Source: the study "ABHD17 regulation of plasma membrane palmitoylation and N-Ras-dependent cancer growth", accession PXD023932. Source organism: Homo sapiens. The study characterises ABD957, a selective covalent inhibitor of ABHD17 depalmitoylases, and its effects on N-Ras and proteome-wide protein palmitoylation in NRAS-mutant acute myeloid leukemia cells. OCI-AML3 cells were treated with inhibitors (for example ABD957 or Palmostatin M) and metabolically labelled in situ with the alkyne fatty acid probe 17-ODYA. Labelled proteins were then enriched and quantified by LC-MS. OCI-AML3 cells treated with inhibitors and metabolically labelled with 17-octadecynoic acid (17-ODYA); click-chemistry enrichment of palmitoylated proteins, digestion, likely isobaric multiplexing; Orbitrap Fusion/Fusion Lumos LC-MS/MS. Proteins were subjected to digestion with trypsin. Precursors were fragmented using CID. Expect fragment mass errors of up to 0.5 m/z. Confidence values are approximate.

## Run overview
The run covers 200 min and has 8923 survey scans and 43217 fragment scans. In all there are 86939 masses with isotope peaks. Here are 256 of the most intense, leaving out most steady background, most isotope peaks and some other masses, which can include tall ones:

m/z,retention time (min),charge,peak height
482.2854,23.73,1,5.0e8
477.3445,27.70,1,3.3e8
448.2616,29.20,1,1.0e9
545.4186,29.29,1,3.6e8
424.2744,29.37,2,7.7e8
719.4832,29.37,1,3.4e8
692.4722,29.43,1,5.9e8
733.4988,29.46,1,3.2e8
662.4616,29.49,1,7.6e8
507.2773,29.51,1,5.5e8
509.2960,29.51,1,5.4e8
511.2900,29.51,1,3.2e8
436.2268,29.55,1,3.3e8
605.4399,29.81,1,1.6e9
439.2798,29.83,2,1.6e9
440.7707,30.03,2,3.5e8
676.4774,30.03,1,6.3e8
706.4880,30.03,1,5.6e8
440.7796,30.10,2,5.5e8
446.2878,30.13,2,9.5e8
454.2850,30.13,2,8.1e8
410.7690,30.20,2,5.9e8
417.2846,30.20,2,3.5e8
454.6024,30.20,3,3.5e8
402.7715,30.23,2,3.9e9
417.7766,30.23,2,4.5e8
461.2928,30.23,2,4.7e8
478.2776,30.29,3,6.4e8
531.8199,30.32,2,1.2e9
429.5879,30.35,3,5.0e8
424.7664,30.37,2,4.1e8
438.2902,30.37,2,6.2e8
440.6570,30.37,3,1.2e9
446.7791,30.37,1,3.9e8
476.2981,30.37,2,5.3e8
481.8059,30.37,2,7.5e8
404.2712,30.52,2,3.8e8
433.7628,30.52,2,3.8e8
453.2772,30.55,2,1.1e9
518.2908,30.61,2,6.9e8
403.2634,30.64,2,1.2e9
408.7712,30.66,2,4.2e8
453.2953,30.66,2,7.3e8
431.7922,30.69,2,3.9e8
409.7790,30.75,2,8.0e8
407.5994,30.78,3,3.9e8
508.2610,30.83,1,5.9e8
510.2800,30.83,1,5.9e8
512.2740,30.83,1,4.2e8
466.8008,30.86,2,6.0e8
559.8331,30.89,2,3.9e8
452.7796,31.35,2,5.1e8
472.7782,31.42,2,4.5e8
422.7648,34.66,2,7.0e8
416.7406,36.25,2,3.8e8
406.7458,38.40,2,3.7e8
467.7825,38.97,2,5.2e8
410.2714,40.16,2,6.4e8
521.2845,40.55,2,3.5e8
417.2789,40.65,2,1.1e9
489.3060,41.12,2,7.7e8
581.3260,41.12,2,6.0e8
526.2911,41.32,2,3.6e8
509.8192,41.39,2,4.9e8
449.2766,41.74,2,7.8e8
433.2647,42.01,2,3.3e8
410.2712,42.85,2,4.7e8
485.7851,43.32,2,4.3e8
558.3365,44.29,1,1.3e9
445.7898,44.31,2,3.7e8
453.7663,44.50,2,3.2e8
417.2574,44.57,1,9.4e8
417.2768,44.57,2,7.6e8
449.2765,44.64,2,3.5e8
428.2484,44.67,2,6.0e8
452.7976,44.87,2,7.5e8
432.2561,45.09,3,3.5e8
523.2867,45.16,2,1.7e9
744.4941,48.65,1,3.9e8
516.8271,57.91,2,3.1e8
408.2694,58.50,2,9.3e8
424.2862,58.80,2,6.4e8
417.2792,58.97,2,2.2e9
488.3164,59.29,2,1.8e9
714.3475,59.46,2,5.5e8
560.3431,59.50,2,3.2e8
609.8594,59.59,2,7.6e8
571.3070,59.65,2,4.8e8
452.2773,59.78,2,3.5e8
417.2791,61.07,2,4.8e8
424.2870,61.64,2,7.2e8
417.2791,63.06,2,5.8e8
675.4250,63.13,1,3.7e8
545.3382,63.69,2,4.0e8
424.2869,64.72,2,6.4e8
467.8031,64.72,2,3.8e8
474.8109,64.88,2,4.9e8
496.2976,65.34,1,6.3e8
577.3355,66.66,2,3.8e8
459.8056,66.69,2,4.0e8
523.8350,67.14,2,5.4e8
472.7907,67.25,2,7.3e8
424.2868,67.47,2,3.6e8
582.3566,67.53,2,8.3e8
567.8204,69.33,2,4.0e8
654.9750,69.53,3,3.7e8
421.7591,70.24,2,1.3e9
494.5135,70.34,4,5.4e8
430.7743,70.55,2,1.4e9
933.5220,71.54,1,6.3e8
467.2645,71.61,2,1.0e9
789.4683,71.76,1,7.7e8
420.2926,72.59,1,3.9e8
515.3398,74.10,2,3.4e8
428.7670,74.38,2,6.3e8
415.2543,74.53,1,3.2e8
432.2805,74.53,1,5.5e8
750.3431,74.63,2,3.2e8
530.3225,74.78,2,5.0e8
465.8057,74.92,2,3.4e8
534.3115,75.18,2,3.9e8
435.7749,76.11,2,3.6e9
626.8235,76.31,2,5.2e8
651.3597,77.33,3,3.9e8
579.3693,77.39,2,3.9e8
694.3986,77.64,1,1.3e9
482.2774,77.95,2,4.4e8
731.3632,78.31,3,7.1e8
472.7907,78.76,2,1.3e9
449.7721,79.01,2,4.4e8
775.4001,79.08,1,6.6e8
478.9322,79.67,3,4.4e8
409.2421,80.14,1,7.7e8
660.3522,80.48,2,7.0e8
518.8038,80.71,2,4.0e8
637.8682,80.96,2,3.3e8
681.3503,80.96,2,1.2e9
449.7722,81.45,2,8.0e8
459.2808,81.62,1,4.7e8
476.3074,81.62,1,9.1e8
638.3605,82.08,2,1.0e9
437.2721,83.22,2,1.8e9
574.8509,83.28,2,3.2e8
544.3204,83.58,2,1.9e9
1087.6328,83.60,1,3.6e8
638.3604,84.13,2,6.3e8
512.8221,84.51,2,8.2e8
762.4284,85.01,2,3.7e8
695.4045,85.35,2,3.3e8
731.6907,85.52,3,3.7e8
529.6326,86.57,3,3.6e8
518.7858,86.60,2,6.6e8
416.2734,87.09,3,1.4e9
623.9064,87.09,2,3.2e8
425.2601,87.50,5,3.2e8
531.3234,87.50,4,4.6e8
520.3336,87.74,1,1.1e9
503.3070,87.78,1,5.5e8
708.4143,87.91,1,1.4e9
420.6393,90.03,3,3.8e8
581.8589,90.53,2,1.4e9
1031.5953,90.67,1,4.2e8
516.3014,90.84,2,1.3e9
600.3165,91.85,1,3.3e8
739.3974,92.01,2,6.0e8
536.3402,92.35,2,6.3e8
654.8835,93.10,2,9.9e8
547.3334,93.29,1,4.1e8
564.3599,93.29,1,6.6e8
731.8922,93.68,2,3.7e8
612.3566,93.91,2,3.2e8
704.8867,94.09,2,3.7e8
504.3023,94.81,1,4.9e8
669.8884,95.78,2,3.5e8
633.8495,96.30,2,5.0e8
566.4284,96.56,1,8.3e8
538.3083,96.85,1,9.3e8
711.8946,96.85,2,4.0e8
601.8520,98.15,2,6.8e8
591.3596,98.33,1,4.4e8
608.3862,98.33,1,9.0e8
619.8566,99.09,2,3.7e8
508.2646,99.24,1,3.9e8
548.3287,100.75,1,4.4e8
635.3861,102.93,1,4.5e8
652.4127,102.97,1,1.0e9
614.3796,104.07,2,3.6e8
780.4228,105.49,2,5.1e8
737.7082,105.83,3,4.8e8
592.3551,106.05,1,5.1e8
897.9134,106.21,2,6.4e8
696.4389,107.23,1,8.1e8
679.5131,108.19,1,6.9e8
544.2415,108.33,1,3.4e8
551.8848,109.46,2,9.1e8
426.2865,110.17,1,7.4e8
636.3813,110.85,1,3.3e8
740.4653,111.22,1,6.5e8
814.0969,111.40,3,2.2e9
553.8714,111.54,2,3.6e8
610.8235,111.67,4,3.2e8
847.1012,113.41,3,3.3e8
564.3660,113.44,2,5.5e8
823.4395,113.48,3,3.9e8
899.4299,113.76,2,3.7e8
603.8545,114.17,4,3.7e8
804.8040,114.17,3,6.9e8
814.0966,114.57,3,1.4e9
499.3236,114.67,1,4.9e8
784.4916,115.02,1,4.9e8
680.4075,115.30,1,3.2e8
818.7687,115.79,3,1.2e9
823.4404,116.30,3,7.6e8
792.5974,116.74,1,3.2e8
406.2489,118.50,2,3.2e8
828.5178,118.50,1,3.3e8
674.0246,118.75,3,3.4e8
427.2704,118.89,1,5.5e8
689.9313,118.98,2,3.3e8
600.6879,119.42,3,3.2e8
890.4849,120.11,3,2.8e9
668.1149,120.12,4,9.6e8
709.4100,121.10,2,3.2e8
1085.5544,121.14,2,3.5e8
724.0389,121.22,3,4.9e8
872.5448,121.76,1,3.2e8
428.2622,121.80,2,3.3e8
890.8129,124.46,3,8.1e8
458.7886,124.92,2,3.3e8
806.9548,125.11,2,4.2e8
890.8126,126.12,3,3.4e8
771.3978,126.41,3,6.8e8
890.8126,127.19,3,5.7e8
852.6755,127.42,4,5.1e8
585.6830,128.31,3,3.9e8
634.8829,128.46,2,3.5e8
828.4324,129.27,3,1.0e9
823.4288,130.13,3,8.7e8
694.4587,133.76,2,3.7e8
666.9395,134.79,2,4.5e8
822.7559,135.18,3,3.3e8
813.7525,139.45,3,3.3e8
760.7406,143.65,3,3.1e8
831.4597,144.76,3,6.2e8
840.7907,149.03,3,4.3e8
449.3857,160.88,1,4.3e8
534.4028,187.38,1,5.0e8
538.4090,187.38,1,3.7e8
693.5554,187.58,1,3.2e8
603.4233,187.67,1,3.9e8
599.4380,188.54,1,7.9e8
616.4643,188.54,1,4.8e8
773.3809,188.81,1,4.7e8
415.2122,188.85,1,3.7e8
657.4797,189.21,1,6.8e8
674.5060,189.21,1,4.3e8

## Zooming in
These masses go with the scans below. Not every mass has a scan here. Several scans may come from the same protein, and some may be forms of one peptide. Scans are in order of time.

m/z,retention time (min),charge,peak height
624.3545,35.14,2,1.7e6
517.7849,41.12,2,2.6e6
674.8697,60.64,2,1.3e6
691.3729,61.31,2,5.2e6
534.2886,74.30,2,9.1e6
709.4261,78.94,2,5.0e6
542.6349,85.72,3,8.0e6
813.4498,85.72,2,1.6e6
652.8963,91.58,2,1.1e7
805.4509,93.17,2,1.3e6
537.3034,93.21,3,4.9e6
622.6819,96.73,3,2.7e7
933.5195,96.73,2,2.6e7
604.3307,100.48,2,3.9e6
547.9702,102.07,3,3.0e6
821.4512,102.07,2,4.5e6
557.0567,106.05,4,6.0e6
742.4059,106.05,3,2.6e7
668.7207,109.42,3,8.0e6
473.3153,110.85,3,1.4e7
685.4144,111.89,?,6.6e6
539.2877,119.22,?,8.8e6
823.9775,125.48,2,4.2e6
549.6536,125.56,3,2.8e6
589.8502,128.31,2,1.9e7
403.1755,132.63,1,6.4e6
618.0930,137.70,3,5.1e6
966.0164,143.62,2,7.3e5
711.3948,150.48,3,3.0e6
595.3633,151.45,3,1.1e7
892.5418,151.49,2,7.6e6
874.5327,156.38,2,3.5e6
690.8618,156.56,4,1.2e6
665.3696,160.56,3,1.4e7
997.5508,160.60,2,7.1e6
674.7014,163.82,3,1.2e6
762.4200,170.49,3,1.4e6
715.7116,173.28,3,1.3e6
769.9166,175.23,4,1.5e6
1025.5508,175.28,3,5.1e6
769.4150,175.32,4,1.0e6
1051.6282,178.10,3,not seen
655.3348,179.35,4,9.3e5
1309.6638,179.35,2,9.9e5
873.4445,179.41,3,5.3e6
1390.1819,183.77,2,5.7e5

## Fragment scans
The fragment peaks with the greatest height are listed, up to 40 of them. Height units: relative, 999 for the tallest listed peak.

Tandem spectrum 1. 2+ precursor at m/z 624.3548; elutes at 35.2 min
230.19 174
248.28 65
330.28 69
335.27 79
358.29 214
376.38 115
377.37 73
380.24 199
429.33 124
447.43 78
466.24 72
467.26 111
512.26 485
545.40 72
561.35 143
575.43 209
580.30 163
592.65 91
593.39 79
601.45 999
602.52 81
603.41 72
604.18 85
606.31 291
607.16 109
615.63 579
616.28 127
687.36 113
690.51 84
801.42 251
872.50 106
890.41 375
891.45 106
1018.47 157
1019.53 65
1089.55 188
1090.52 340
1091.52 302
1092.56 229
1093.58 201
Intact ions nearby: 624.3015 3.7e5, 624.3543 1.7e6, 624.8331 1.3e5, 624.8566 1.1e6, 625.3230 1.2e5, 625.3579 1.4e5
Explained peaks: 376.38 -> y1, 447.43 -> y2, 561.35 -> y3, 690.51 -> y4, 890.41 -> y6, 358.29 -> b1, 429.33 -> b2, 687.36 -> b4, 801.42 -> b5, 872.50 -> b6, 330.28 -> a1, 615.63 -> precursor-18^2, 891.45 -> y6 M+1
Call: (tmt)-QAT(fo)ENAK(tmt), 90%
From: Elongation factor 1-gamma (EEF1G, P26641)

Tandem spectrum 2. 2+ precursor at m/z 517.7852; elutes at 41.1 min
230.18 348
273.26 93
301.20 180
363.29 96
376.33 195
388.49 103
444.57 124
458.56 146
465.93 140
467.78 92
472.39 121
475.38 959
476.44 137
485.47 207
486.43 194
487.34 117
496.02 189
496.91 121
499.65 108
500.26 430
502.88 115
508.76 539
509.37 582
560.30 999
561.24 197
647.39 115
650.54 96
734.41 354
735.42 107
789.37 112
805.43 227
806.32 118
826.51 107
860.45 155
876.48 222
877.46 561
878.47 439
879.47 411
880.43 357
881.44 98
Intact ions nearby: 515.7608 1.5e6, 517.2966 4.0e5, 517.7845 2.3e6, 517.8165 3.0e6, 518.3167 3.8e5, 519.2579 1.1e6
Explained peaks: 734.41 -> y7, 301.20 -> b1, 485.47 -> b3, 789.37 -> b6, 860.45 -> b7, 273.26 -> a1, 508.76 -> precursor-18^2, 735.42 -> y7 M+1
Call: (tmt)-AALC(cam)GSAR, 95%
From: Solute carrier family 15 member 4 (SLC15A4, Q8N697)

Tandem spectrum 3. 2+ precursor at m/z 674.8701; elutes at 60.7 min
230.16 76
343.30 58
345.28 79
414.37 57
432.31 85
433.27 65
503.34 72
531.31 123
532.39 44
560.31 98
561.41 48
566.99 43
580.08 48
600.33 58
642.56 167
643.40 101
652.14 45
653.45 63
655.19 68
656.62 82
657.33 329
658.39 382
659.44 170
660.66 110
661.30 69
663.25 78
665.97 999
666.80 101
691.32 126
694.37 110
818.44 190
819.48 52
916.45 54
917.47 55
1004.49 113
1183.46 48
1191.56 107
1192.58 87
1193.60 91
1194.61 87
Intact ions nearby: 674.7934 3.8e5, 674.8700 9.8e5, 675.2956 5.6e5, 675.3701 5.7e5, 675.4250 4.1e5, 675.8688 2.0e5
Explained peaks: 433.27 -> y2, 658.39 -> y4, 818.44 -> y5, 917.47 -> y6, 1004.49 -> y7, 345.28 -> b1, 432.31 -> b2, 531.31 -> b3, 691.32 -> b4, 916.45 -> b6, 414.37 -> b2-18, 503.34 -> a3, 663.25 -> a4, 665.97 -> precursor-18^2, 532.39 -> b3 M+1, 659.44 -> y4 M+1, 819.48 -> y5 M+1
Call: (tmt)-DSVC(cam)PQGK(tmt), 99%
From: Tumor necrosis factor receptor superfamily member 1A (TNFRSF1A, P19438)

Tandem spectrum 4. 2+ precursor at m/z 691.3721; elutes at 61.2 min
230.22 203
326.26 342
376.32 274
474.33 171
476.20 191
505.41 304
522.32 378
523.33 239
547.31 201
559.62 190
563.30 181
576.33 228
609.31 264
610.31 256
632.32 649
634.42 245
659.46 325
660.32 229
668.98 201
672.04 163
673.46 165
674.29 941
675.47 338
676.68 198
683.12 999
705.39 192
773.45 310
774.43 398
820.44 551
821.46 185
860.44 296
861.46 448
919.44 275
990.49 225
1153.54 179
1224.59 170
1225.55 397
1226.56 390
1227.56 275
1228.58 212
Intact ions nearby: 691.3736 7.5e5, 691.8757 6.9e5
Explained peaks: 376.32 -> y1, 547.31 -> y3, 773.45 -> y5, 860.44 -> y6, 522.32 -> b2, 609.31 -> b3
Call: (tmt)-YESPENGK(tmt), 99%
From: Myeloid cell nuclear differentiation antigen (MNDA, P41218)

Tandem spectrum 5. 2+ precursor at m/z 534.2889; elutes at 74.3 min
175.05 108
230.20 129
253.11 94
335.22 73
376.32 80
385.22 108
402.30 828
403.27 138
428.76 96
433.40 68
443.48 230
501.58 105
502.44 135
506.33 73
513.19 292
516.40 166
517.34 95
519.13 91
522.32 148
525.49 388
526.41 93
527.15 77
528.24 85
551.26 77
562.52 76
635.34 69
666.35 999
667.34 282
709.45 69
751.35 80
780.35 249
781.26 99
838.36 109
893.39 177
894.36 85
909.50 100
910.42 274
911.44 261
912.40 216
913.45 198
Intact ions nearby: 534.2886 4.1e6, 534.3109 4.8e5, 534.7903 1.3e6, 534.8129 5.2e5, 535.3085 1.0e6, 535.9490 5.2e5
Explained peaks: 175.05 -> y1, 402.30 -> y3, 751.35 -> y6, 551.26 -> b3, 666.35 -> b4, 780.35 -> b5, 893.39 -> b6, 385.22 -> y3-17, 376.32 -> a2 or y6^2, 525.49 -> precursor-18^2, 403.27 -> y3 M+1, 667.34 -> b4 M+1, 781.26 -> b5 M+1, 894.36 -> b6 M+1
Call: (tmt)-SSFDNIR, 98%
From: Ras-related protein Rab-37 (RAB37, Q96AX2)

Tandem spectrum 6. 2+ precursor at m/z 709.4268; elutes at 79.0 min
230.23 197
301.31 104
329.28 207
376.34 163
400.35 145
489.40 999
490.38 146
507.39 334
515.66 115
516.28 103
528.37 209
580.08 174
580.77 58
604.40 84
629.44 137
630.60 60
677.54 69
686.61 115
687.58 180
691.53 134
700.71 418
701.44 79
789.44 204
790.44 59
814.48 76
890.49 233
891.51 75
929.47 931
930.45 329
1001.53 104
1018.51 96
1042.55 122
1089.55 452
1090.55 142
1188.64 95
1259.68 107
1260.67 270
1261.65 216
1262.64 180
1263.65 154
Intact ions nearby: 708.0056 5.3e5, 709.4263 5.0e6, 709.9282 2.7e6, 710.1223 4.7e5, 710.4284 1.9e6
Explained peaks: 376.34 -> y1, 489.40 -> y2, 604.40 -> y3, 789.44 -> y5, 890.49 -> y6, 1018.51 -> y7, 1089.55 -> y8, 329.28 -> b1, 400.35 -> b2, 528.37 -> b3, 629.44 -> b4, 814.48 -> b6, 929.47 -> b7, 1042.55 -> b8, 1001.53 -> y7-17, 301.31 -> a1, 700.71 -> precursor-18^2, 490.38 -> y2 M+1, 630.60 -> b4 M+1, 790.44 -> y5 M+1, 891.51 -> y6 M+1, 930.45 -> b7 M+1, 1090.55 -> y8 M+1
Call: (tmt)-VAQTGQDLK(tmt), 99%
From: Translation initiation factor eIF2B subunit alpha (EIF2B1, Q14232)

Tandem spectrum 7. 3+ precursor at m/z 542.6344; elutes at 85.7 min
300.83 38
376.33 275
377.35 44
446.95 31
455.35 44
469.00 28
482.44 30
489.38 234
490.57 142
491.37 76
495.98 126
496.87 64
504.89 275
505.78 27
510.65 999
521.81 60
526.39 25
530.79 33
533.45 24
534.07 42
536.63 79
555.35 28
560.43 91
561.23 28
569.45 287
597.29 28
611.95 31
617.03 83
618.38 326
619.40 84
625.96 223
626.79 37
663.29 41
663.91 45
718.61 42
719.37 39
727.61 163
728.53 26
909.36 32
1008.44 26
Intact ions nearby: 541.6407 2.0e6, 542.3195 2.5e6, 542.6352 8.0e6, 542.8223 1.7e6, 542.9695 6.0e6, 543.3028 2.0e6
Explained peaks: 376.33 -> y1, 489.38 -> y2, 618.38 -> y3, 663.29 -> y9^2, 727.61 -> y10^2, 909.36 -> b8, 455.35 -> b8^2, 1008.44 -> b9, 504.89 -> b9^2, 569.45 -> b10^2, 625.96 -> b11^2, 495.98 -> b9-18^2, 560.43 -> b10-18^2, 617.03 -> b11-18^2, 377.35 -> y1 M+1, 619.40 -> y3 M+1
Call: TAQNHPM(ox)LVELK(tmt), 98%
From: U6 snRNA-associated Sm-like protein LSm4 (LSM4, Q9Y4Z0)

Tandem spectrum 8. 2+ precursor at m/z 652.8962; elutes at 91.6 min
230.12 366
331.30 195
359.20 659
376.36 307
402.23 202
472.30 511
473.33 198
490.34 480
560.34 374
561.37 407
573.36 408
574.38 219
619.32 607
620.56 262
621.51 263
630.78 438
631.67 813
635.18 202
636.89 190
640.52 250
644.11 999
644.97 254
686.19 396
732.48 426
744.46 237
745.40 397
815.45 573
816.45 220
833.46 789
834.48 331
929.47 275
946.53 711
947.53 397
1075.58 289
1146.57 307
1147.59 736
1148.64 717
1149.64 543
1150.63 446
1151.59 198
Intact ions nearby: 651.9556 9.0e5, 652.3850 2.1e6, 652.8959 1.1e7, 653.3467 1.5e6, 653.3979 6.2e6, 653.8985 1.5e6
Explained peaks: 376.36 -> y1, 490.34 -> y2, 619.32 -> y3, 732.48 -> y4, 833.46 -> y5, 946.53 -> y6, 359.20 -> b1, 472.30 -> b2, 573.36 -> b3, 815.45 -> b5, 929.47 -> b6, 331.30 -> a1, 644.11 -> precursor-18^2, 834.48 -> y5 M+1, 947.53 -> y6 M+1
Call: (tmt)-EITLENK(tmt), 99%
From: Ubiquitin-like-conjugating enzyme ATG3 (ATG3, Q9NT62)

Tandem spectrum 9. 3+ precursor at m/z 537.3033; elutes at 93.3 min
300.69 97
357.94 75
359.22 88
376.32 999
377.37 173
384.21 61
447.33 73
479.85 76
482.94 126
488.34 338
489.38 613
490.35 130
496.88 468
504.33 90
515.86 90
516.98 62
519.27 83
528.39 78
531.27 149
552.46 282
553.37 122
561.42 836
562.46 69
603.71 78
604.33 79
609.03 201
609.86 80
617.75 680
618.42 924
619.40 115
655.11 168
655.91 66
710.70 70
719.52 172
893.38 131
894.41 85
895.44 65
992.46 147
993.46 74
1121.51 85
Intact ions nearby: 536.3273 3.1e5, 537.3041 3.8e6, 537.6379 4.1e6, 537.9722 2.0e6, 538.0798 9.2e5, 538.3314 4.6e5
Compared with scan 7, the neutral mass is about 15.99 Da lighter. Shared peaks include that scan's y1, y2 and y3. Shifted by that mass, divided by the ion's charge: scan 7's b8 to 893.38, b8^2 to 447.33, b9 to 992.46, b9^2 to 496.88, b10^2 to 561.42.
Explained peaks: 376.32 -> y1, 489.38 -> y2, 618.42 -> y3, 719.52 -> y10^2, 893.38 -> b8, 447.33 -> b8^2, 992.46 -> b9, 496.88 -> b9^2, 1121.51 -> b10, 561.42 -> b10^2, 617.75 -> b11^2, 552.46 -> b10-18^2, 609.03 -> b11-18^2, 359.22 -> y1-17 or y4^2, 531.27 -> precursor-18^3, 377.37 -> y1 M+1, 490.35 -> y2 M+1, 619.40 -> y3 M+1, 894.41 -> b8 M+1, 993.46 -> b9 M+1
Call: TAQNHPMLVELK(tmt), 99%
From: U6 snRNA-associated Sm-like protein LSm4 (LSM4, Q9Y4Z0)

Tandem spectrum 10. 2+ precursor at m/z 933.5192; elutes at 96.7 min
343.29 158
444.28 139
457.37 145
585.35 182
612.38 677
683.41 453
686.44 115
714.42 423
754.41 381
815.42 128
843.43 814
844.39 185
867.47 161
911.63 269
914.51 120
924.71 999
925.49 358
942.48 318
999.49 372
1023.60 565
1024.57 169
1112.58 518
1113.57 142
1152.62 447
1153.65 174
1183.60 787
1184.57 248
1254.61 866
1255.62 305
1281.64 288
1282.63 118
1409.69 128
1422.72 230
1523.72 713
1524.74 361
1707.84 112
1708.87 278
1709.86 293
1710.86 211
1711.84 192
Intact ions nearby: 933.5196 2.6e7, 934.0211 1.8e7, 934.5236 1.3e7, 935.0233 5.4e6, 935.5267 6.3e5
Explained peaks: 444.28 -> y4, 612.38 -> y6, 683.41 -> y7, 754.41 -> y8, 867.47 -> y9, 1023.60 -> y11, 1152.62 -> y12, 1281.64 -> y13, 1409.69 -> y14, 1523.72 -> y15, 343.29 -> b1, 457.37 -> b2, 585.35 -> b3, 714.42 -> b4, 843.43 -> b5, 942.48 -> b6, 999.49 -> b7, 1112.58 -> b8, 1183.60 -> b9, 1254.61 -> b10, 1422.72 -> b12, 686.44 -> a4, 815.42 -> a5, 914.51 -> a6, 924.71 -> precursor-18^2, 844.39 -> b5 M+1, 1024.57 -> y11 M+1, 1113.57 -> b8 M+1, 1153.65 -> y12 M+1, 1184.57 -> b9 M+1, 1255.62 -> b10 M+1, 1282.63 -> y13 M+1, 1524.74 -> y15 M+1
Call: (tmt)-INQEEVGLAAPAPTAR, 99%
From: Myeloid cell nuclear differentiation antigen (MNDA, P41218)

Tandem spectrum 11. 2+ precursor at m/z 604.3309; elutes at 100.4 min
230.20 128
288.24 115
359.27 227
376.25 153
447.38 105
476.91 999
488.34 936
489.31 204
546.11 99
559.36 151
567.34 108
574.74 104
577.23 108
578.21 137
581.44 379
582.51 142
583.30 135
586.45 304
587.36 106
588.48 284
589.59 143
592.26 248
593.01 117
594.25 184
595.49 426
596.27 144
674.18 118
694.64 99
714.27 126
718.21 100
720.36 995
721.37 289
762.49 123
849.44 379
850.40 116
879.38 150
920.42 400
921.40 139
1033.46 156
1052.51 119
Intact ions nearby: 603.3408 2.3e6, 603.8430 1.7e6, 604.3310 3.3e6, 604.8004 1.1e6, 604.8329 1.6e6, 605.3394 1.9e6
Explained peaks: 288.24 -> y2, 488.34 -> y4, 849.44 -> y7, 720.36 -> b4, 920.42 -> b6, 1033.46 -> b7, 359.27 -> y3 or b1, 595.49 -> precursor-18^2, 489.31 -> y4 M+1, 721.37 -> b4 M+1, 850.40 -> y7 M+1, 921.40 -> b6 M+1
Call: (tmt)-T(fo)VFDEAIR, 70%; alternatively something unlisted, 30%
From: Ras-related C3 botulinum toxin substrate 1 (RAC1, P63000) (or a close relative), if the peptide is right

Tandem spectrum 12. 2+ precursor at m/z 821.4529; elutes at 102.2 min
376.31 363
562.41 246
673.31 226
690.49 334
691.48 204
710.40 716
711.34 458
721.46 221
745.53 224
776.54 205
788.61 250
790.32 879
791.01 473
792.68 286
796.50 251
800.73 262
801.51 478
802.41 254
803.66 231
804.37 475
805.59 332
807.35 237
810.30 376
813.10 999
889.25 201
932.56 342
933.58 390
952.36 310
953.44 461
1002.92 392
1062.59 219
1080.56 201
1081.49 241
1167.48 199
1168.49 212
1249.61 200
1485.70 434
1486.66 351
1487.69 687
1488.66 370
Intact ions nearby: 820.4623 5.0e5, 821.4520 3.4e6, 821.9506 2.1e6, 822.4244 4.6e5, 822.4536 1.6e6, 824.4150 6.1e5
Explained peaks: 376.31 -> y1, 562.41 -> y3, 690.49 -> y4, 932.56 -> y6, 710.40 -> b4, 952.36 -> b6, 1080.56 -> b7, 1167.48 -> b8, 1062.59 -> b7-18, 1249.61 -> b9-17
Call: (tmt)-GYMEIEQSVK(tmt), 99%
From: Keratinocyte-associated transmembrane protein 2 (KCT2, Q8NC54) (or a close relative)

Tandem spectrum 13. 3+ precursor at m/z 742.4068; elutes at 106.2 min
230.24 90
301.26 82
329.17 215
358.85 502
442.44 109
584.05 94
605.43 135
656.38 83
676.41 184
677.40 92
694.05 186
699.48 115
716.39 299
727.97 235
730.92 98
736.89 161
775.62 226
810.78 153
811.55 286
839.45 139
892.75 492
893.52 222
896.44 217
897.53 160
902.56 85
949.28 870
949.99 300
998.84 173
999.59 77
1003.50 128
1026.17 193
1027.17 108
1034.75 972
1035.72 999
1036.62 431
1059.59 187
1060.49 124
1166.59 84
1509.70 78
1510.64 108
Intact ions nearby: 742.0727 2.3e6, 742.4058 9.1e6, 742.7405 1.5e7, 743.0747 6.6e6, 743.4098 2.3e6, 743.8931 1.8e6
Explained peaks: 716.39 -> y4, 358.85 -> y4^2, 902.56 -> y6, 1003.50 -> y7, 1166.59 -> y8, 584.05 -> y8^2, 694.05 -> y10^2, 775.62 -> y11^2, 810.78 -> y12^2, 892.75 -> y13^2, 949.28 -> y14^2, 329.17 -> b1, 605.43 -> b3, 676.41 -> b4, 839.45 -> b5, 896.44 -> b6, 1059.59 -> b7, 1509.70 -> b11, 1026.17 -> b14^2, 699.48 -> y4-17, 656.38 -> y9-18^2, 677.40 -> b4 M+1, 897.53 -> b6 M+1, 1060.49 -> b7 M+1
Call: (tmt)-VLYAYGYYTGEPSK(tmt)R, 99%
From: Glutathione S-transferase 3, mitochondrial (MGST3, O14880)

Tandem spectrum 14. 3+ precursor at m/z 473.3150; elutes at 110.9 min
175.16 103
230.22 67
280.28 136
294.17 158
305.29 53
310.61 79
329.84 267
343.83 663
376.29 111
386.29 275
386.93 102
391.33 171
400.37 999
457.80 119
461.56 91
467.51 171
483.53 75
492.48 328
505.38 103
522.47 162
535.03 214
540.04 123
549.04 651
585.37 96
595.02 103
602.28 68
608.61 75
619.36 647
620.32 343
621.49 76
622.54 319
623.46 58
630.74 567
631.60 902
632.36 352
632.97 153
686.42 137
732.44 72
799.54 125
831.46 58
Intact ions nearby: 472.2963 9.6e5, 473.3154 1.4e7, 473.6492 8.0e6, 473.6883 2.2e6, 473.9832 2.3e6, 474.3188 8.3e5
Explained peaks: 175.16 -> y1, 619.36 -> y5, 310.61 -> y5^2, 732.44 -> y6, 831.46 -> y7, 294.17 -> b1^2, 686.42 -> b2, 343.83 -> b2^2, 799.54 -> b3, 400.37 -> b3^2, 492.48 -> b5^2, 549.04 -> b6^2, 622.54 -> b7^2, 305.29 -> y2-17, 602.28 -> y5-17, 483.53 -> b5-18^2, 540.04 -> b6-18^2, 467.51 -> precursor-18^3, 620.32 -> y5 M+1
Call: (tmt)-K(tmt)VIPSLFR, 99%
From: Inactive ubiquitin thioesterase OTULINL (OTULINL, Q9NUU6)

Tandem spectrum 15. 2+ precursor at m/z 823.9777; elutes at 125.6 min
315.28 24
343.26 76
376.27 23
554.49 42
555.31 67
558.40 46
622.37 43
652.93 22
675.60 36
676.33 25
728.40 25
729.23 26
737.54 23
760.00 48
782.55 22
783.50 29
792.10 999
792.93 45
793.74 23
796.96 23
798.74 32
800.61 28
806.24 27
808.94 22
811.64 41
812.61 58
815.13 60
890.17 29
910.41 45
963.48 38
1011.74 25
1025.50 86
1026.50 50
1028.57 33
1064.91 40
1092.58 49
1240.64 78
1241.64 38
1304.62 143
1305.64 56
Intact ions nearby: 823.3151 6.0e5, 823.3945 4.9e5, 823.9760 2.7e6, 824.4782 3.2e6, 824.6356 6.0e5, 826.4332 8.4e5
Explained peaks: 376.27 -> y1, 622.37 -> y3, 963.48 -> y6, 1092.58 -> y7, 1304.62 -> y9, 652.93 -> y9^2, 343.26 -> b1, 555.31 -> b3, 910.41 -> b6, 1025.50 -> b7, 315.28 -> a1, 1026.50 -> b7 M+1, 1305.64 -> y9 M+1
Call: (tmt)-IPDEIIDM(ox)VK(tmt), 99%
From: U6 snRNA-associated Sm-like protein LSm4 (LSM4, Q9Y4Z0)

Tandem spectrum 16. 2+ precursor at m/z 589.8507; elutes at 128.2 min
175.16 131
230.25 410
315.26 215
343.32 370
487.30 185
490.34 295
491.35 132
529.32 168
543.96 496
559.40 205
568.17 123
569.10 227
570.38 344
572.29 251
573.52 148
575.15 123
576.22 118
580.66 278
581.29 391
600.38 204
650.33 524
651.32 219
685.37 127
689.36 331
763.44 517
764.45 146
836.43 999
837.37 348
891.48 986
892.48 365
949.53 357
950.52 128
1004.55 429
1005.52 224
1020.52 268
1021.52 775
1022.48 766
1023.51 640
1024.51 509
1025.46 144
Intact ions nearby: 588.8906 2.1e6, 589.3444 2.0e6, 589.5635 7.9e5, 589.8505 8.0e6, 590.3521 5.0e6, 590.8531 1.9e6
Explained peaks: 175.16 -> y1, 529.32 -> y4, 689.36 -> y5, 836.43 -> y6, 343.32 -> b1, 490.34 -> b2, 650.33 -> b3, 763.44 -> b4, 891.48 -> b5, 1004.55 -> b6, 315.26 -> a1, 581.29 -> precursor-18^2, 491.35 -> b2 M+1, 651.32 -> b3 M+1, 764.45 -> b4 M+1, 837.37 -> y6 M+1, 892.48 -> b5 M+1, 1005.52 -> b6 M+1
Call: (tmt)-LFC(cam)LQLR, 99%
From: Myeloid cell nuclear differentiation antigen (MNDA, P41218)

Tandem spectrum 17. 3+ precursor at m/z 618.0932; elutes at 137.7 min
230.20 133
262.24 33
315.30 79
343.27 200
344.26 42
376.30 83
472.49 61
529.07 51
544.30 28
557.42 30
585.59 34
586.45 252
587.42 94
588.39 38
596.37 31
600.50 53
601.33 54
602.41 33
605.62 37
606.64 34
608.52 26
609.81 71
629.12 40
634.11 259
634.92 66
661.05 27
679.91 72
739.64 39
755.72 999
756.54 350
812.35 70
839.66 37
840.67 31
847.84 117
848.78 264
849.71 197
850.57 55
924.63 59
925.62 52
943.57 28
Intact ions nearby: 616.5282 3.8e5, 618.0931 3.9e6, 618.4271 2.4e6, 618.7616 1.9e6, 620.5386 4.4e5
Explained peaks: 376.30 -> y1, 586.45 -> y3, 943.57 -> y4, 529.07 -> y5^2, 585.59 -> y6^2, 629.12 -> y7^2, 755.72 -> y10^2, 343.27 -> b1, 596.37 -> b4, 634.11 -> b8^2, 315.30 -> a1, 587.42 -> y3 M+1
Call: (tmt)-LPGVSLLK(tmt)PLK(tmt), 99%
From: Ceramide glucosyltransferase (UGCG, Q16739)

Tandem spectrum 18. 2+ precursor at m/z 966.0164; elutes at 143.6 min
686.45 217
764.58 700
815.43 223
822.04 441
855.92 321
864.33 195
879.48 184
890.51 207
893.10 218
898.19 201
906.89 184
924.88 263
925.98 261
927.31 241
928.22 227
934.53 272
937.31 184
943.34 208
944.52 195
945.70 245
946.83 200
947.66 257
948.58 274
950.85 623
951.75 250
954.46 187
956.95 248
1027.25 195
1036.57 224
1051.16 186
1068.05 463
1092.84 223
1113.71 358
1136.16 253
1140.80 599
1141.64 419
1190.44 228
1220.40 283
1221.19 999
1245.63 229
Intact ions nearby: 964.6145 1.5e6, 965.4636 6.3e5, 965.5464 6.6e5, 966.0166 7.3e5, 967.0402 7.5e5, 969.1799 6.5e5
Explained peaks: 686.45 -> y3, 815.43 -> y4, 764.58 -> y8^2, 822.04 -> y9^2, 879.48 -> y10^2, 890.51 -> b5, 1245.63 -> b8, 956.95 -> precursor-18^2
Call: (ac)-MDDK(tmt)ELIEYFK(tmt), 99%
From: Translation initiation factor eIF2B subunit alpha (EIF2B1, Q14232)

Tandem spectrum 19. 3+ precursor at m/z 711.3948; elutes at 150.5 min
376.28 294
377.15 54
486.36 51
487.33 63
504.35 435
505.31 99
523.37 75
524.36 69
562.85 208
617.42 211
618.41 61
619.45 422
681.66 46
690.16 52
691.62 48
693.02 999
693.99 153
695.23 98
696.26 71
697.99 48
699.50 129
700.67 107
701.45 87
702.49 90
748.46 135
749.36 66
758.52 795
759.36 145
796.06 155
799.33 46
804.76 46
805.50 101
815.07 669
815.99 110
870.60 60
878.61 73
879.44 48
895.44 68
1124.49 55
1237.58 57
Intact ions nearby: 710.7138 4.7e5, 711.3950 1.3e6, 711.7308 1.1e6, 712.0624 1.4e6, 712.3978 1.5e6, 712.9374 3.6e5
Explained peaks: 376.28 -> y1, 504.35 -> y2, 617.42 -> y3, 748.46 -> y4, 895.44 -> y5, 805.50 -> b6, 1124.49 -> b9, 562.85 -> b9^2, 1237.58 -> b10, 619.45 -> b10^2, 693.02 -> b11^2, 758.52 -> b12^2, 815.07 -> b13^2, 486.36 -> y2-18, 487.33 -> y2-17, 377.15 -> y1 M+1, 505.31 -> y2 M+1, 618.41 -> y3 M+1
Call: (tmt)-QASGTMVYGLFMLQK(tmt), 99%
From: Myeloid cell nuclear differentiation antigen (MNDA, P41218)

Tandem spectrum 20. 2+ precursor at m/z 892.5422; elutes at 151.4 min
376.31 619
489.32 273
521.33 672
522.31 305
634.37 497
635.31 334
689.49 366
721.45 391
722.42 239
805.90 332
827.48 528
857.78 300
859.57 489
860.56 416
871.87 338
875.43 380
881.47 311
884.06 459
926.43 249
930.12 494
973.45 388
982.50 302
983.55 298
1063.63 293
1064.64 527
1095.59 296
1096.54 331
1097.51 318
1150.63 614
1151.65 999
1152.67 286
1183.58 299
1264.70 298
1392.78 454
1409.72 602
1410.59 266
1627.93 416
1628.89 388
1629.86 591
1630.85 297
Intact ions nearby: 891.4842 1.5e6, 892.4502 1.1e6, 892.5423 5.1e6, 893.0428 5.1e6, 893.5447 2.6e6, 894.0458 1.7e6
Explained peaks: 376.31 -> y1, 489.32 -> y2, 689.49 -> y4, 859.57 -> y6, 1063.63 -> y8, 1150.63 -> y9, 521.33 -> b3, 634.37 -> b4, 721.45 -> b5, 982.50 -> b8, 1095.59 -> b9, 522.31 -> b3 M+1, 722.42 -> b5 M+1
Call: (tmt)-YGAISGFGLSLIK(tmt), 99%
From: NEDD4 family-interacting protein 1 (NDFIP1, Q9BT67)

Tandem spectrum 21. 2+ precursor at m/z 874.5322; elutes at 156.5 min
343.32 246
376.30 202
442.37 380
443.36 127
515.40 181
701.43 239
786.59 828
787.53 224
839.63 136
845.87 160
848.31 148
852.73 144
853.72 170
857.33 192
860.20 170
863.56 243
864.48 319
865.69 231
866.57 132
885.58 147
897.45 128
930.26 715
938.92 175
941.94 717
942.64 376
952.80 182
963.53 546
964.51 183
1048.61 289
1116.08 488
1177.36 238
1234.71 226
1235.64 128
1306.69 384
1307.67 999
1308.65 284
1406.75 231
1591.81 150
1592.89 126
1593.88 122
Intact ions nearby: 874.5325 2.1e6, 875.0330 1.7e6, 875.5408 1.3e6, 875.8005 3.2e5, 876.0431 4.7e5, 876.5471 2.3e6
Explained peaks: 376.30 -> y1, 1306.69 -> y9, 343.32 -> b1, 442.37 -> b2, 852.73 -> b6, 443.36 -> b2 M+1
Call: (tmt)-IVPSLLFNMQK(tmt), 90%
From: Protein EFR3 homolog A (EFR3A, Q14156)

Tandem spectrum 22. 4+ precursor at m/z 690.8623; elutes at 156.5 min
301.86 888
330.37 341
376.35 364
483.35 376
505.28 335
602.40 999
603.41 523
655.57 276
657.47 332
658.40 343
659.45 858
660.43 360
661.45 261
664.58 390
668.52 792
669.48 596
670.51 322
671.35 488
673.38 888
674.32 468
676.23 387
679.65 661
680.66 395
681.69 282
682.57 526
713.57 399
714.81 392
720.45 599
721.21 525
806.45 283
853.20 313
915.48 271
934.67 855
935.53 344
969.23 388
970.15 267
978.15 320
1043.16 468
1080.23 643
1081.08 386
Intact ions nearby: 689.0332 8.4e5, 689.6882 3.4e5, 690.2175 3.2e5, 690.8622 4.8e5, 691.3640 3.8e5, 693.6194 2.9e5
Explained peaks: 376.35 -> y1, 505.28 -> y2, 602.40 -> y3, 659.45 -> y4, 806.45 -> y5, 713.57 -> y10^2, 668.52 -> b9^2, 853.20 -> b12^2, 934.67 -> b13^2, 978.15 -> b14^2, 1080.23 -> b16^2, 660.43 -> y4 M+1
Call: (tmt)-LLFSQGC(cam)NWIQQYSFGPEK(tmt), 90%
From: Inactive ubiquitin thioesterase OTULINL (OTULINL, Q9NUU6)

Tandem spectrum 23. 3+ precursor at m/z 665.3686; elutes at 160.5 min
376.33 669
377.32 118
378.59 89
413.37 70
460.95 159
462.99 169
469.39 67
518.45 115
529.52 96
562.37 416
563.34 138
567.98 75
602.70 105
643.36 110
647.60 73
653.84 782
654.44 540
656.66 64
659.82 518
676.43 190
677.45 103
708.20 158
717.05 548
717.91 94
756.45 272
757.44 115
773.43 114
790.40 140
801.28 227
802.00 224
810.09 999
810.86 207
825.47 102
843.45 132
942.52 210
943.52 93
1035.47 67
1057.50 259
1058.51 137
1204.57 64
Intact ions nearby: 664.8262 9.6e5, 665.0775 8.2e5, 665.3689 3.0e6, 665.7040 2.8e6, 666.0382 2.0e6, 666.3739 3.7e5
Explained peaks: 376.33 -> y1, 562.37 -> y2, 676.43 -> y3, 790.40 -> y4, 469.39 -> y5^2, 643.36 -> b3, 756.45 -> b4, 843.45 -> b5, 942.52 -> b6, 1057.50 -> b7, 529.52 -> b7^2, 1204.57 -> b8, 602.70 -> b8^2, 659.82 -> b9^2, 717.05 -> b10^2, 810.09 -> b11^2, 773.43 -> y4-17, 1035.47 -> y6-17, 567.98 -> y7-17^2, 825.47 -> b5-18, 462.99 -> b6-18^2, 377.32 -> y1 M+1, 563.34 -> y2 M+1, 677.45 -> y3 M+1, 757.44 -> b4 M+1, 943.52 -> b6 M+1, 1058.51 -> b7 M+1
Call: (tmt)-LNWLSVDFNNWK(tmt), 99%
From: Prostaglandin E synthase 3 (PTGES3, Q15185)

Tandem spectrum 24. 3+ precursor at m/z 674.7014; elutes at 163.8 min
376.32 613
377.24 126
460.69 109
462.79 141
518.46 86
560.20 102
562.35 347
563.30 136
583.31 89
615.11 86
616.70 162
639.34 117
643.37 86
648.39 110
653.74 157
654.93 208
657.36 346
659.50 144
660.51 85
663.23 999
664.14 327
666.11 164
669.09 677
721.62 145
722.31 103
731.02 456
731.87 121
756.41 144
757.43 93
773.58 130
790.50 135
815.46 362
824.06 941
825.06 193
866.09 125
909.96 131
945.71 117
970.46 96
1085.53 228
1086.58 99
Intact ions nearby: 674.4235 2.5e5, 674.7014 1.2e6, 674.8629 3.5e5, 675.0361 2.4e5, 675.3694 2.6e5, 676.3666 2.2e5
Relative to scan 23, the neutral mass is about 28.00 Da heavier. Recurring here: scan 23's b3, b4, y1, y2 and y4. Shifted by that mass, divided by the ion's charge: that scan's b6 to 970.46, b7 to 1085.53, b8^2 to 616.70, b10^2 to 731.02, b11^2 to 824.06.
Explained peaks: 376.32 -> y1, 562.35 -> y2, 790.50 -> y4, 643.37 -> b3, 756.41 -> b4, 970.46 -> b6, 1085.53 -> b7, 616.70 -> b8^2, 731.02 -> b10^2, 824.06 -> b11^2, 669.09 -> precursor-18^3, 377.24 -> y1 M+1, 563.30 -> y2 M+1, 1086.58 -> b7 M+1
Call: (tmt)-LNWLS(fo)VDFNNWK(tmt), 85%; alternatively something unlisted, 15%
From: Prostaglandin E synthase 3 (PTGES3, Q15185)

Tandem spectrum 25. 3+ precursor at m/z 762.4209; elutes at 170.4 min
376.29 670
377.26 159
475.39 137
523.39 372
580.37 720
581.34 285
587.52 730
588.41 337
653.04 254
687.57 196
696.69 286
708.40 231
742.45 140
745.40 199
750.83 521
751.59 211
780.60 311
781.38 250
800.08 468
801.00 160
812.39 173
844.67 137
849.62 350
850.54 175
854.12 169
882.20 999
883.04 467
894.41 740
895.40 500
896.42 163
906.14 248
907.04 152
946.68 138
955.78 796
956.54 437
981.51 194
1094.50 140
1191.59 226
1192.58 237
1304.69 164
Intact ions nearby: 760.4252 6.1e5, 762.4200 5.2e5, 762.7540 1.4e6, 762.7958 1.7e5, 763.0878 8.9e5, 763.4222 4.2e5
Explained peaks: 376.29 -> y1, 523.39 -> y2, 580.37 -> y3, 708.40 -> y4, 981.51 -> y7, 1094.50 -> y8, 696.69 -> y11^2, 894.41 -> b5, 1191.59 -> b8, 1304.69 -> b9, 653.04 -> b9^2, 882.20 -> b14^2, 955.78 -> b15^2, 687.57 -> y11-18^2, 587.52 -> b8-18^2, 780.60 -> b12-18^2, 844.67 -> b13-18^2, 946.68 -> b15-18^2, 377.26 -> y1 M+1, 581.34 -> y3 M+1, 895.40 -> b5 M+1
Call: (tmt)-MSWFLPTVLDTGQGFK(tmt), 99%
From: Transmembrane protein 168 (TMEM168, Q9H0V1)

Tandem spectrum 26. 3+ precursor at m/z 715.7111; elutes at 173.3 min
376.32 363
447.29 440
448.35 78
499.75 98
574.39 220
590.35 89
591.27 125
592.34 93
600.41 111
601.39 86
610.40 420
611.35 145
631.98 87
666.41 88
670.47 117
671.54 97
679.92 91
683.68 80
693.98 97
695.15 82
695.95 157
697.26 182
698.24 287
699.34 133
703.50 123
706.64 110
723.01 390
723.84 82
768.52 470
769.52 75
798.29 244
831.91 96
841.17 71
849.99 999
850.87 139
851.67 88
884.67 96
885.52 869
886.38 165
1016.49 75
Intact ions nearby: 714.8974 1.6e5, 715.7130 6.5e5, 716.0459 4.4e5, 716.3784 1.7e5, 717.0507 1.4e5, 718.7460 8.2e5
Explained peaks: 376.32 -> y1, 447.29 -> y2, 610.40 -> y3, 670.47 -> b4, 1016.49 -> b7, 574.39 -> b8^2, 631.98 -> b9^2, 768.52 -> b11^2, 849.99 -> b12^2, 841.17 -> b12-18^2, 499.75 -> y6^2 or b7-18^2, 885.52 -> b6 or b13^2, 448.35 -> y2 M+1, 611.35 -> y3 M+1
Call: (tmt)-LDLVQSMMDC(cam)LYAK(tmt), 99%
From: rRNA-processing protein FCF1 homolog (FCF1, Q9Y324)

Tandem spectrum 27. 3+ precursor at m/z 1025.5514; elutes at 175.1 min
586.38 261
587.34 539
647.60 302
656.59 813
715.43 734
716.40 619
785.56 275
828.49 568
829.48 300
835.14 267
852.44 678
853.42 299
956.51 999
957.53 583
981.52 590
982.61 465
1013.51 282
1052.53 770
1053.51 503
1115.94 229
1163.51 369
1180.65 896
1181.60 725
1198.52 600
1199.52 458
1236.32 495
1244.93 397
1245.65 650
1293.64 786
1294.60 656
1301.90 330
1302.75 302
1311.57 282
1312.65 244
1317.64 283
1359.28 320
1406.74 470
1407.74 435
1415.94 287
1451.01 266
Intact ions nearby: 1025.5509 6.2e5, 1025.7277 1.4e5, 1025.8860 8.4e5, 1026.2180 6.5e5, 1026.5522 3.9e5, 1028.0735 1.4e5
Explained peaks: 586.38 -> y5, 715.43 -> y6, 852.44 -> y7, 981.52 -> y8, 1052.53 -> y9, 1293.64 -> y11, 1406.74 -> y12, 1244.93 -> y22^2, 587.34 -> b3, 828.49 -> b5, 956.51 -> b6, 1013.51 -> b7, 1198.52 -> b9, 1311.57 -> b10, 785.56 -> b12^2, 835.14 -> b13^2, 1301.90 -> b21^2, 1451.01 -> b24^2, 829.48 -> b5 M+1, 853.42 -> y7 M+1, 957.53 -> b6 M+1, 982.61 -> y8 M+1, 1053.51 -> y9 M+1, 1199.52 -> b9 M+1, 1294.60 -> y11 M+1, 1312.65 -> b10 M+1, 1407.74 -> y12 M+1
Call: (tmt)-LEDQLQGGQLEEVILQAEHELNLAR, 99%
From: NADH dehydrogenase [ubiquinone] 1 alpha subcomplex subunit 5 (NDUFA5, Q16718)

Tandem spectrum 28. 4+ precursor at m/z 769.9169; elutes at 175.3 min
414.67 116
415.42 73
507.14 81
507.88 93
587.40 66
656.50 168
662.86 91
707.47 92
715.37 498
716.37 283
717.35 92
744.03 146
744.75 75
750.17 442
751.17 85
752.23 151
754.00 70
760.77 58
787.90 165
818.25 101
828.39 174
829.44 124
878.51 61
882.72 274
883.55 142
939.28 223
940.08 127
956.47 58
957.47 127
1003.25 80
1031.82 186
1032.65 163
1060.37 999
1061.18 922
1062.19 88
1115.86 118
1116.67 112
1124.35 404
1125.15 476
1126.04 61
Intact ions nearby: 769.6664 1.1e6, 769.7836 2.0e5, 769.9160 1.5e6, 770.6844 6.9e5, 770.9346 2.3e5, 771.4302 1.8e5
Explained peaks: 818.25 -> y14^2, 1031.82 -> y18^2, 1060.37 -> y19^2, 1124.35 -> y20^2, 750.17 -> y20^3, 587.40 -> b3, 828.39 -> b5, 956.47 -> b6, 656.50 -> b10^2, 715.37 -> y6 or b4, 882.72 -> y15^2 or b14-18^2, 939.28 -> y16^2 or b15-18^2, 1003.25 -> y17^2 or b16-18^2
Call: (tmt)-LEDQLQGGQLEEVILQAEHELNLAR as its M+2 isotope, 70%; alternatively (tmt)-LEDQLQGGQLEEVILQAEHELN(deam)LAR as its M+1 isotope, 15%
The 1 Da shift has two readings: isotope or deamidation.
From: NADH dehydrogenase [ubiquinone] 1 alpha subcomplex subunit 5 (NDUFA5, Q16718)

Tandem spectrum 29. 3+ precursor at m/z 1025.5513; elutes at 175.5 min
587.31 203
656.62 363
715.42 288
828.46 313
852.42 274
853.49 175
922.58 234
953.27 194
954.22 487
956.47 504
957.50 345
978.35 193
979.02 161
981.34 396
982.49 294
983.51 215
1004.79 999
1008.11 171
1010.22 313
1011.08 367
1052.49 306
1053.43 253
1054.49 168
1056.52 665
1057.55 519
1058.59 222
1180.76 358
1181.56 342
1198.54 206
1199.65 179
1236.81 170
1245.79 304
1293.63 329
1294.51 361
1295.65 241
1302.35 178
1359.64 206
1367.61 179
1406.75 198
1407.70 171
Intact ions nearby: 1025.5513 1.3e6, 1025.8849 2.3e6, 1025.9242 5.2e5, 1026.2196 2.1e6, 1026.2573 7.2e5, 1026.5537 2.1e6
Same precursor as scan 27 and at about the same time. The peaks in common include that scan's b5, b6, b9, y7, y8, y9, y11 and y12.
Explained peaks: 852.42 -> y7, 981.34 -> y8, 1052.49 -> y9, 1293.63 -> y11, 1406.75 -> y12, 1302.35 -> y23^2, 587.31 -> b3, 828.46 -> b5, 956.47 -> b6, 1198.54 -> b9, 715.42 -> y6 or b4, 1180.76 -> y21^2 or b19^2, 853.49 -> y7 M+1, 957.50 -> b6 M+1, 982.49 -> y8 M+1, 1053.43 -> y9 M+1, 1199.65 -> b9 M+1, 1407.70 -> y12 M+1
Call: (tmt)-LEDQLQGGQLEEVILQAEHELNLAR, 99%
From: NADH dehydrogenase [ubiquinone] 1 alpha subcomplex subunit 5 (NDUFA5, Q16718)

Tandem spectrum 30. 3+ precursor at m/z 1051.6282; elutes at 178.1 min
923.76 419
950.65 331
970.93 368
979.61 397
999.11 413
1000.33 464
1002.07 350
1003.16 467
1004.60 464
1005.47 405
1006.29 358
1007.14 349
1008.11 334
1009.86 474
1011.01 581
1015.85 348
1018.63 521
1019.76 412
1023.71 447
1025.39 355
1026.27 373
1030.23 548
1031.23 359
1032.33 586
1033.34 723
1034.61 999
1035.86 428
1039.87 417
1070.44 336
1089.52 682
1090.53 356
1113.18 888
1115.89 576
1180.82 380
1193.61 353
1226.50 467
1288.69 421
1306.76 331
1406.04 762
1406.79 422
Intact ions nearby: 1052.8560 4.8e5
Explained peaks: 1032.33 -> y7, 1089.52 -> y8, 1226.50 -> y9, 1406.04 -> y24^2, 1193.61 -> b9, 1306.76 -> b10, 1090.53 -> y8 M+1
Call: (tmt)-LPIQLQALSLPLVVIVHGNQDNNAK(tmt), 90%
From: Signal transducer and activator of transcription 6 (STAT6, P42226)

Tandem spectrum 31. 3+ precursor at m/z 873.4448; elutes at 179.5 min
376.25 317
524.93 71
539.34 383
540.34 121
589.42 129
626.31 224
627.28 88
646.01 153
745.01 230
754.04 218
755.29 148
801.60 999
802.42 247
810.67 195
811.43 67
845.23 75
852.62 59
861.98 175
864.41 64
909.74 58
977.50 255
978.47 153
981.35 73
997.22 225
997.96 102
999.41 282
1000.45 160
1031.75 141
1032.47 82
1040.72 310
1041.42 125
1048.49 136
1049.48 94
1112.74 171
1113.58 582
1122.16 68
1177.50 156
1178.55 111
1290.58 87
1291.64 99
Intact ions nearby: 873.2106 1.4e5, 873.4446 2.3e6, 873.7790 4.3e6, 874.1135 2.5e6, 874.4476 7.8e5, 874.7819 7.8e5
Explained peaks: 376.25 -> y1, 539.34 -> y2, 626.31 -> y3, 755.29 -> y4, 999.41 -> y6, 864.41 -> b6, 977.50 -> b7, 1048.49 -> b8, 524.93 -> b8^2, 1177.50 -> b9, 589.42 -> b9^2, 1290.58 -> b10, 646.01 -> b10^2, 754.04 -> b12^2, 810.67 -> b13^2, 997.22 -> b16^2, 1040.72 -> b17^2, 1122.16 -> b18^2, 981.35 -> y6-18, 745.01 -> b12-18^2, 801.60 -> b13-18^2, 540.34 -> y2 M+1, 627.28 -> y3 M+1, 978.47 -> b7 M+1, 1000.45 -> y6 M+1, 1049.48 -> b8 M+1, 1178.55 -> b9 M+1
Call: (tmt)-TAFDEAIAELDTLN(deam)EESYK(tmt), 95%
From: 14-3-3 protein beta/alpha (YWHAB, P31946)

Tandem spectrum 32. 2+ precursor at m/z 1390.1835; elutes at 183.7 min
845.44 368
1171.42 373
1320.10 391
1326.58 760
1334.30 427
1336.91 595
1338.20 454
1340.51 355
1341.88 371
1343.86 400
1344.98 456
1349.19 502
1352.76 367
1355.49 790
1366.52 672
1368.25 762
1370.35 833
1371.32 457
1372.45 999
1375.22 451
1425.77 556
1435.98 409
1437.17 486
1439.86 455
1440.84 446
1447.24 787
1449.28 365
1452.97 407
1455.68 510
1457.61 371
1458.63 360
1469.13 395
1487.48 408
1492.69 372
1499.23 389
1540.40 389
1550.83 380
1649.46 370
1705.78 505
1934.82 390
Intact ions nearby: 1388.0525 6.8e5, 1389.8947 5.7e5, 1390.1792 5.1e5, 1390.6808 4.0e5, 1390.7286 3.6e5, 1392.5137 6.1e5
Explained peaks: 1326.58 -> y11, 1457.61 -> y12, 1705.78 -> y14, 1934.82 -> y16, 845.44 -> b5, 1458.63 -> y12 M+1
Call: (tmt)-FPEELTQTFMSC(cam)NLITGMFQR, 90%
From: Elongation factor 1-gamma (EEF1G, P26641)

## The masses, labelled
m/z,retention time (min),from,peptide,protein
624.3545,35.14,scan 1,(tmt)-QAT(fo)ENAK(tmt),EEF1G
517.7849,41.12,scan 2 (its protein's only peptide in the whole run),(tmt)-AALC(cam)GSAR,SLC15A4 (rests on one peptide)
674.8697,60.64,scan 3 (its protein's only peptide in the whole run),(tmt)-DSVC(cam)PQGK(tmt),TNFRSF1A (rests on one peptide)
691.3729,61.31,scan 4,(tmt)-YESPENGK(tmt),MNDA
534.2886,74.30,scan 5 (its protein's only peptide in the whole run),(tmt)-SSFDNIR,RAB37 (rests on one peptide)
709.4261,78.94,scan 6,(tmt)-VAQTGQDLK(tmt),EIF2B1
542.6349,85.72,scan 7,TAQNHPM(ox)LVELK(tmt),LSM4
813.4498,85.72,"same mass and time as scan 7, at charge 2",TAQNHPM(ox)LVELK(tmt),LSM4
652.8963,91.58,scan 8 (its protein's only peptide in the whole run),(tmt)-EITLENK(tmt),ATG3 (rests on one peptide)
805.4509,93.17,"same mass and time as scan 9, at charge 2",TAQNHPMLVELK(tmt),LSM4
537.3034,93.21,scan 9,TAQNHPMLVELK(tmt),LSM4
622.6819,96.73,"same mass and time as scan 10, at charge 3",(tmt)-INQEEVGLAAPAPTAR,MNDA
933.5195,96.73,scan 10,(tmt)-INQEEVGLAAPAPTAR,MNDA
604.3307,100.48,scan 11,(tmt)-T(fo)VFDEAIR (uncertain),"RAC1 (or a close relative), if the peptide is right"
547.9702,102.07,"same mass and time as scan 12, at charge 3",(tmt)-GYMEIEQSVK(tmt),KCT2 (or a close relative)
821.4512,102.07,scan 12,(tmt)-GYMEIEQSVK(tmt),KCT2 (or a close relative)
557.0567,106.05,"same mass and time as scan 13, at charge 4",(tmt)-VLYAYGYYTGEPSK(tmt)R,MGST3
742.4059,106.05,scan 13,(tmt)-VLYAYGYYTGEPSK(tmt)R,MGST3
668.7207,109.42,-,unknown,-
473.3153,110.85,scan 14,(tmt)-K(tmt)VIPSLFR,OTULINL
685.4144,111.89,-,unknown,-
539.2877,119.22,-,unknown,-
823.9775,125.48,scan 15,(tmt)-IPDEIIDM(ox)VK(tmt),LSM4
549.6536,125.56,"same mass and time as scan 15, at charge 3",(tmt)-IPDEIIDM(ox)VK(tmt),LSM4
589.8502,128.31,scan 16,(tmt)-LFC(cam)LQLR,MNDA
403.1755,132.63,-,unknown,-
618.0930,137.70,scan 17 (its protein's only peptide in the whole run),(tmt)-LPGVSLLK(tmt)PLK(tmt),UGCG (rests on one peptide)
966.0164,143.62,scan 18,(ac)-MDDK(tmt)ELIEYFK(tmt),EIF2B1
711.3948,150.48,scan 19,(tmt)-QASGTMVYGLFMLQK(tmt),MNDA
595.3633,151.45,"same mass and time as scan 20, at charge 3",(tmt)-YGAISGFGLSLIK(tmt),NDFIP1
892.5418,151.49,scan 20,(tmt)-YGAISGFGLSLIK(tmt),NDFIP1
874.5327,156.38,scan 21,(tmt)-IVPSLLFNMQK(tmt),EFR3A
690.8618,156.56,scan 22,(tmt)-LLFSQGC(cam)NWIQQYSFGPEK(tmt),OTULINL
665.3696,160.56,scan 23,(tmt)-LNWLSVDFNNWK(tmt),PTGES3
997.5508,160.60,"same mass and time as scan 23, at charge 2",(tmt)-LNWLSVDFNNWK(tmt),PTGES3
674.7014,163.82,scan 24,(tmt)-LNWLS(fo)VDFNNWK(tmt),PTGES3
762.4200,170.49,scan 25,(tmt)-MSWFLPTVLDTGQGFK(tmt),TMEM168
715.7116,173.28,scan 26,(tmt)-LDLVQSMMDC(cam)LYAK(tmt),FCF1
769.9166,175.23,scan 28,(tmt)-LEDQLQGGQLEEVILQAEHELNLAR as its M+2 isotope (uncertain),NDUFA5
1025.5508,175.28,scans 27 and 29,(tmt)-LEDQLQGGQLEEVILQAEHELNLAR,NDUFA5
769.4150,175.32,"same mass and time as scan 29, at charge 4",(tmt)-LEDQLQGGQLEEVILQAEHELNLAR,NDUFA5
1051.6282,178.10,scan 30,(tmt)-LPIQLQALSLPLVVIVHGNQDNNAK(tmt),STAT6
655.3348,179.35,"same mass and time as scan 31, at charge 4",(tmt)-TAFDEAIAELDTLN(deam)EESYK(tmt),YWHAB
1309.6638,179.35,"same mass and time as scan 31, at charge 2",(tmt)-TAFDEAIAELDTLN(deam)EESYK(tmt),YWHAB
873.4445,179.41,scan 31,(tmt)-TAFDEAIAELDTLN(deam)EESYK(tmt),YWHAB
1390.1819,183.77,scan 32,(tmt)-FPEELTQTFMSC(cam)NLITGMFQR,EEF1G

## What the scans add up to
- Scans 1 and 32: 2 peptides of Elongation factor 1-gamma (EEF1G, P26641). These scans cover residues 126-132 and 328-348 of its 437 residues.
- Scans 4, 10, 16 and 19: 4 peptides of Myeloid cell nuclear differentiation antigen (MNDA, P41218). These scans cover residues 104-119, 225-232, 315-329 and 369-375 of its 407 residues.
- Scans 6 and 18: 2 peptides of Translation initiation factor eIF2B subunit alpha (EIF2B1, Q14232). These scans cover residues 1-11 and 259-267 of its 305 residues.
- Scans 7, 9 and 15: 2 peptides of U6 snRNA-associated Sm-like protein LSm4 (LSM4, Q9Y4Z0). These scans cover residues 9-20 and 71-80 of its 139 residues.
- Scans 14 and 22: 2 peptides of Inactive ubiquitin thioesterase OTULINL (OTULINL, Q9NUU6). These scans cover residues 171-189 and 262-269 of its 356 residues.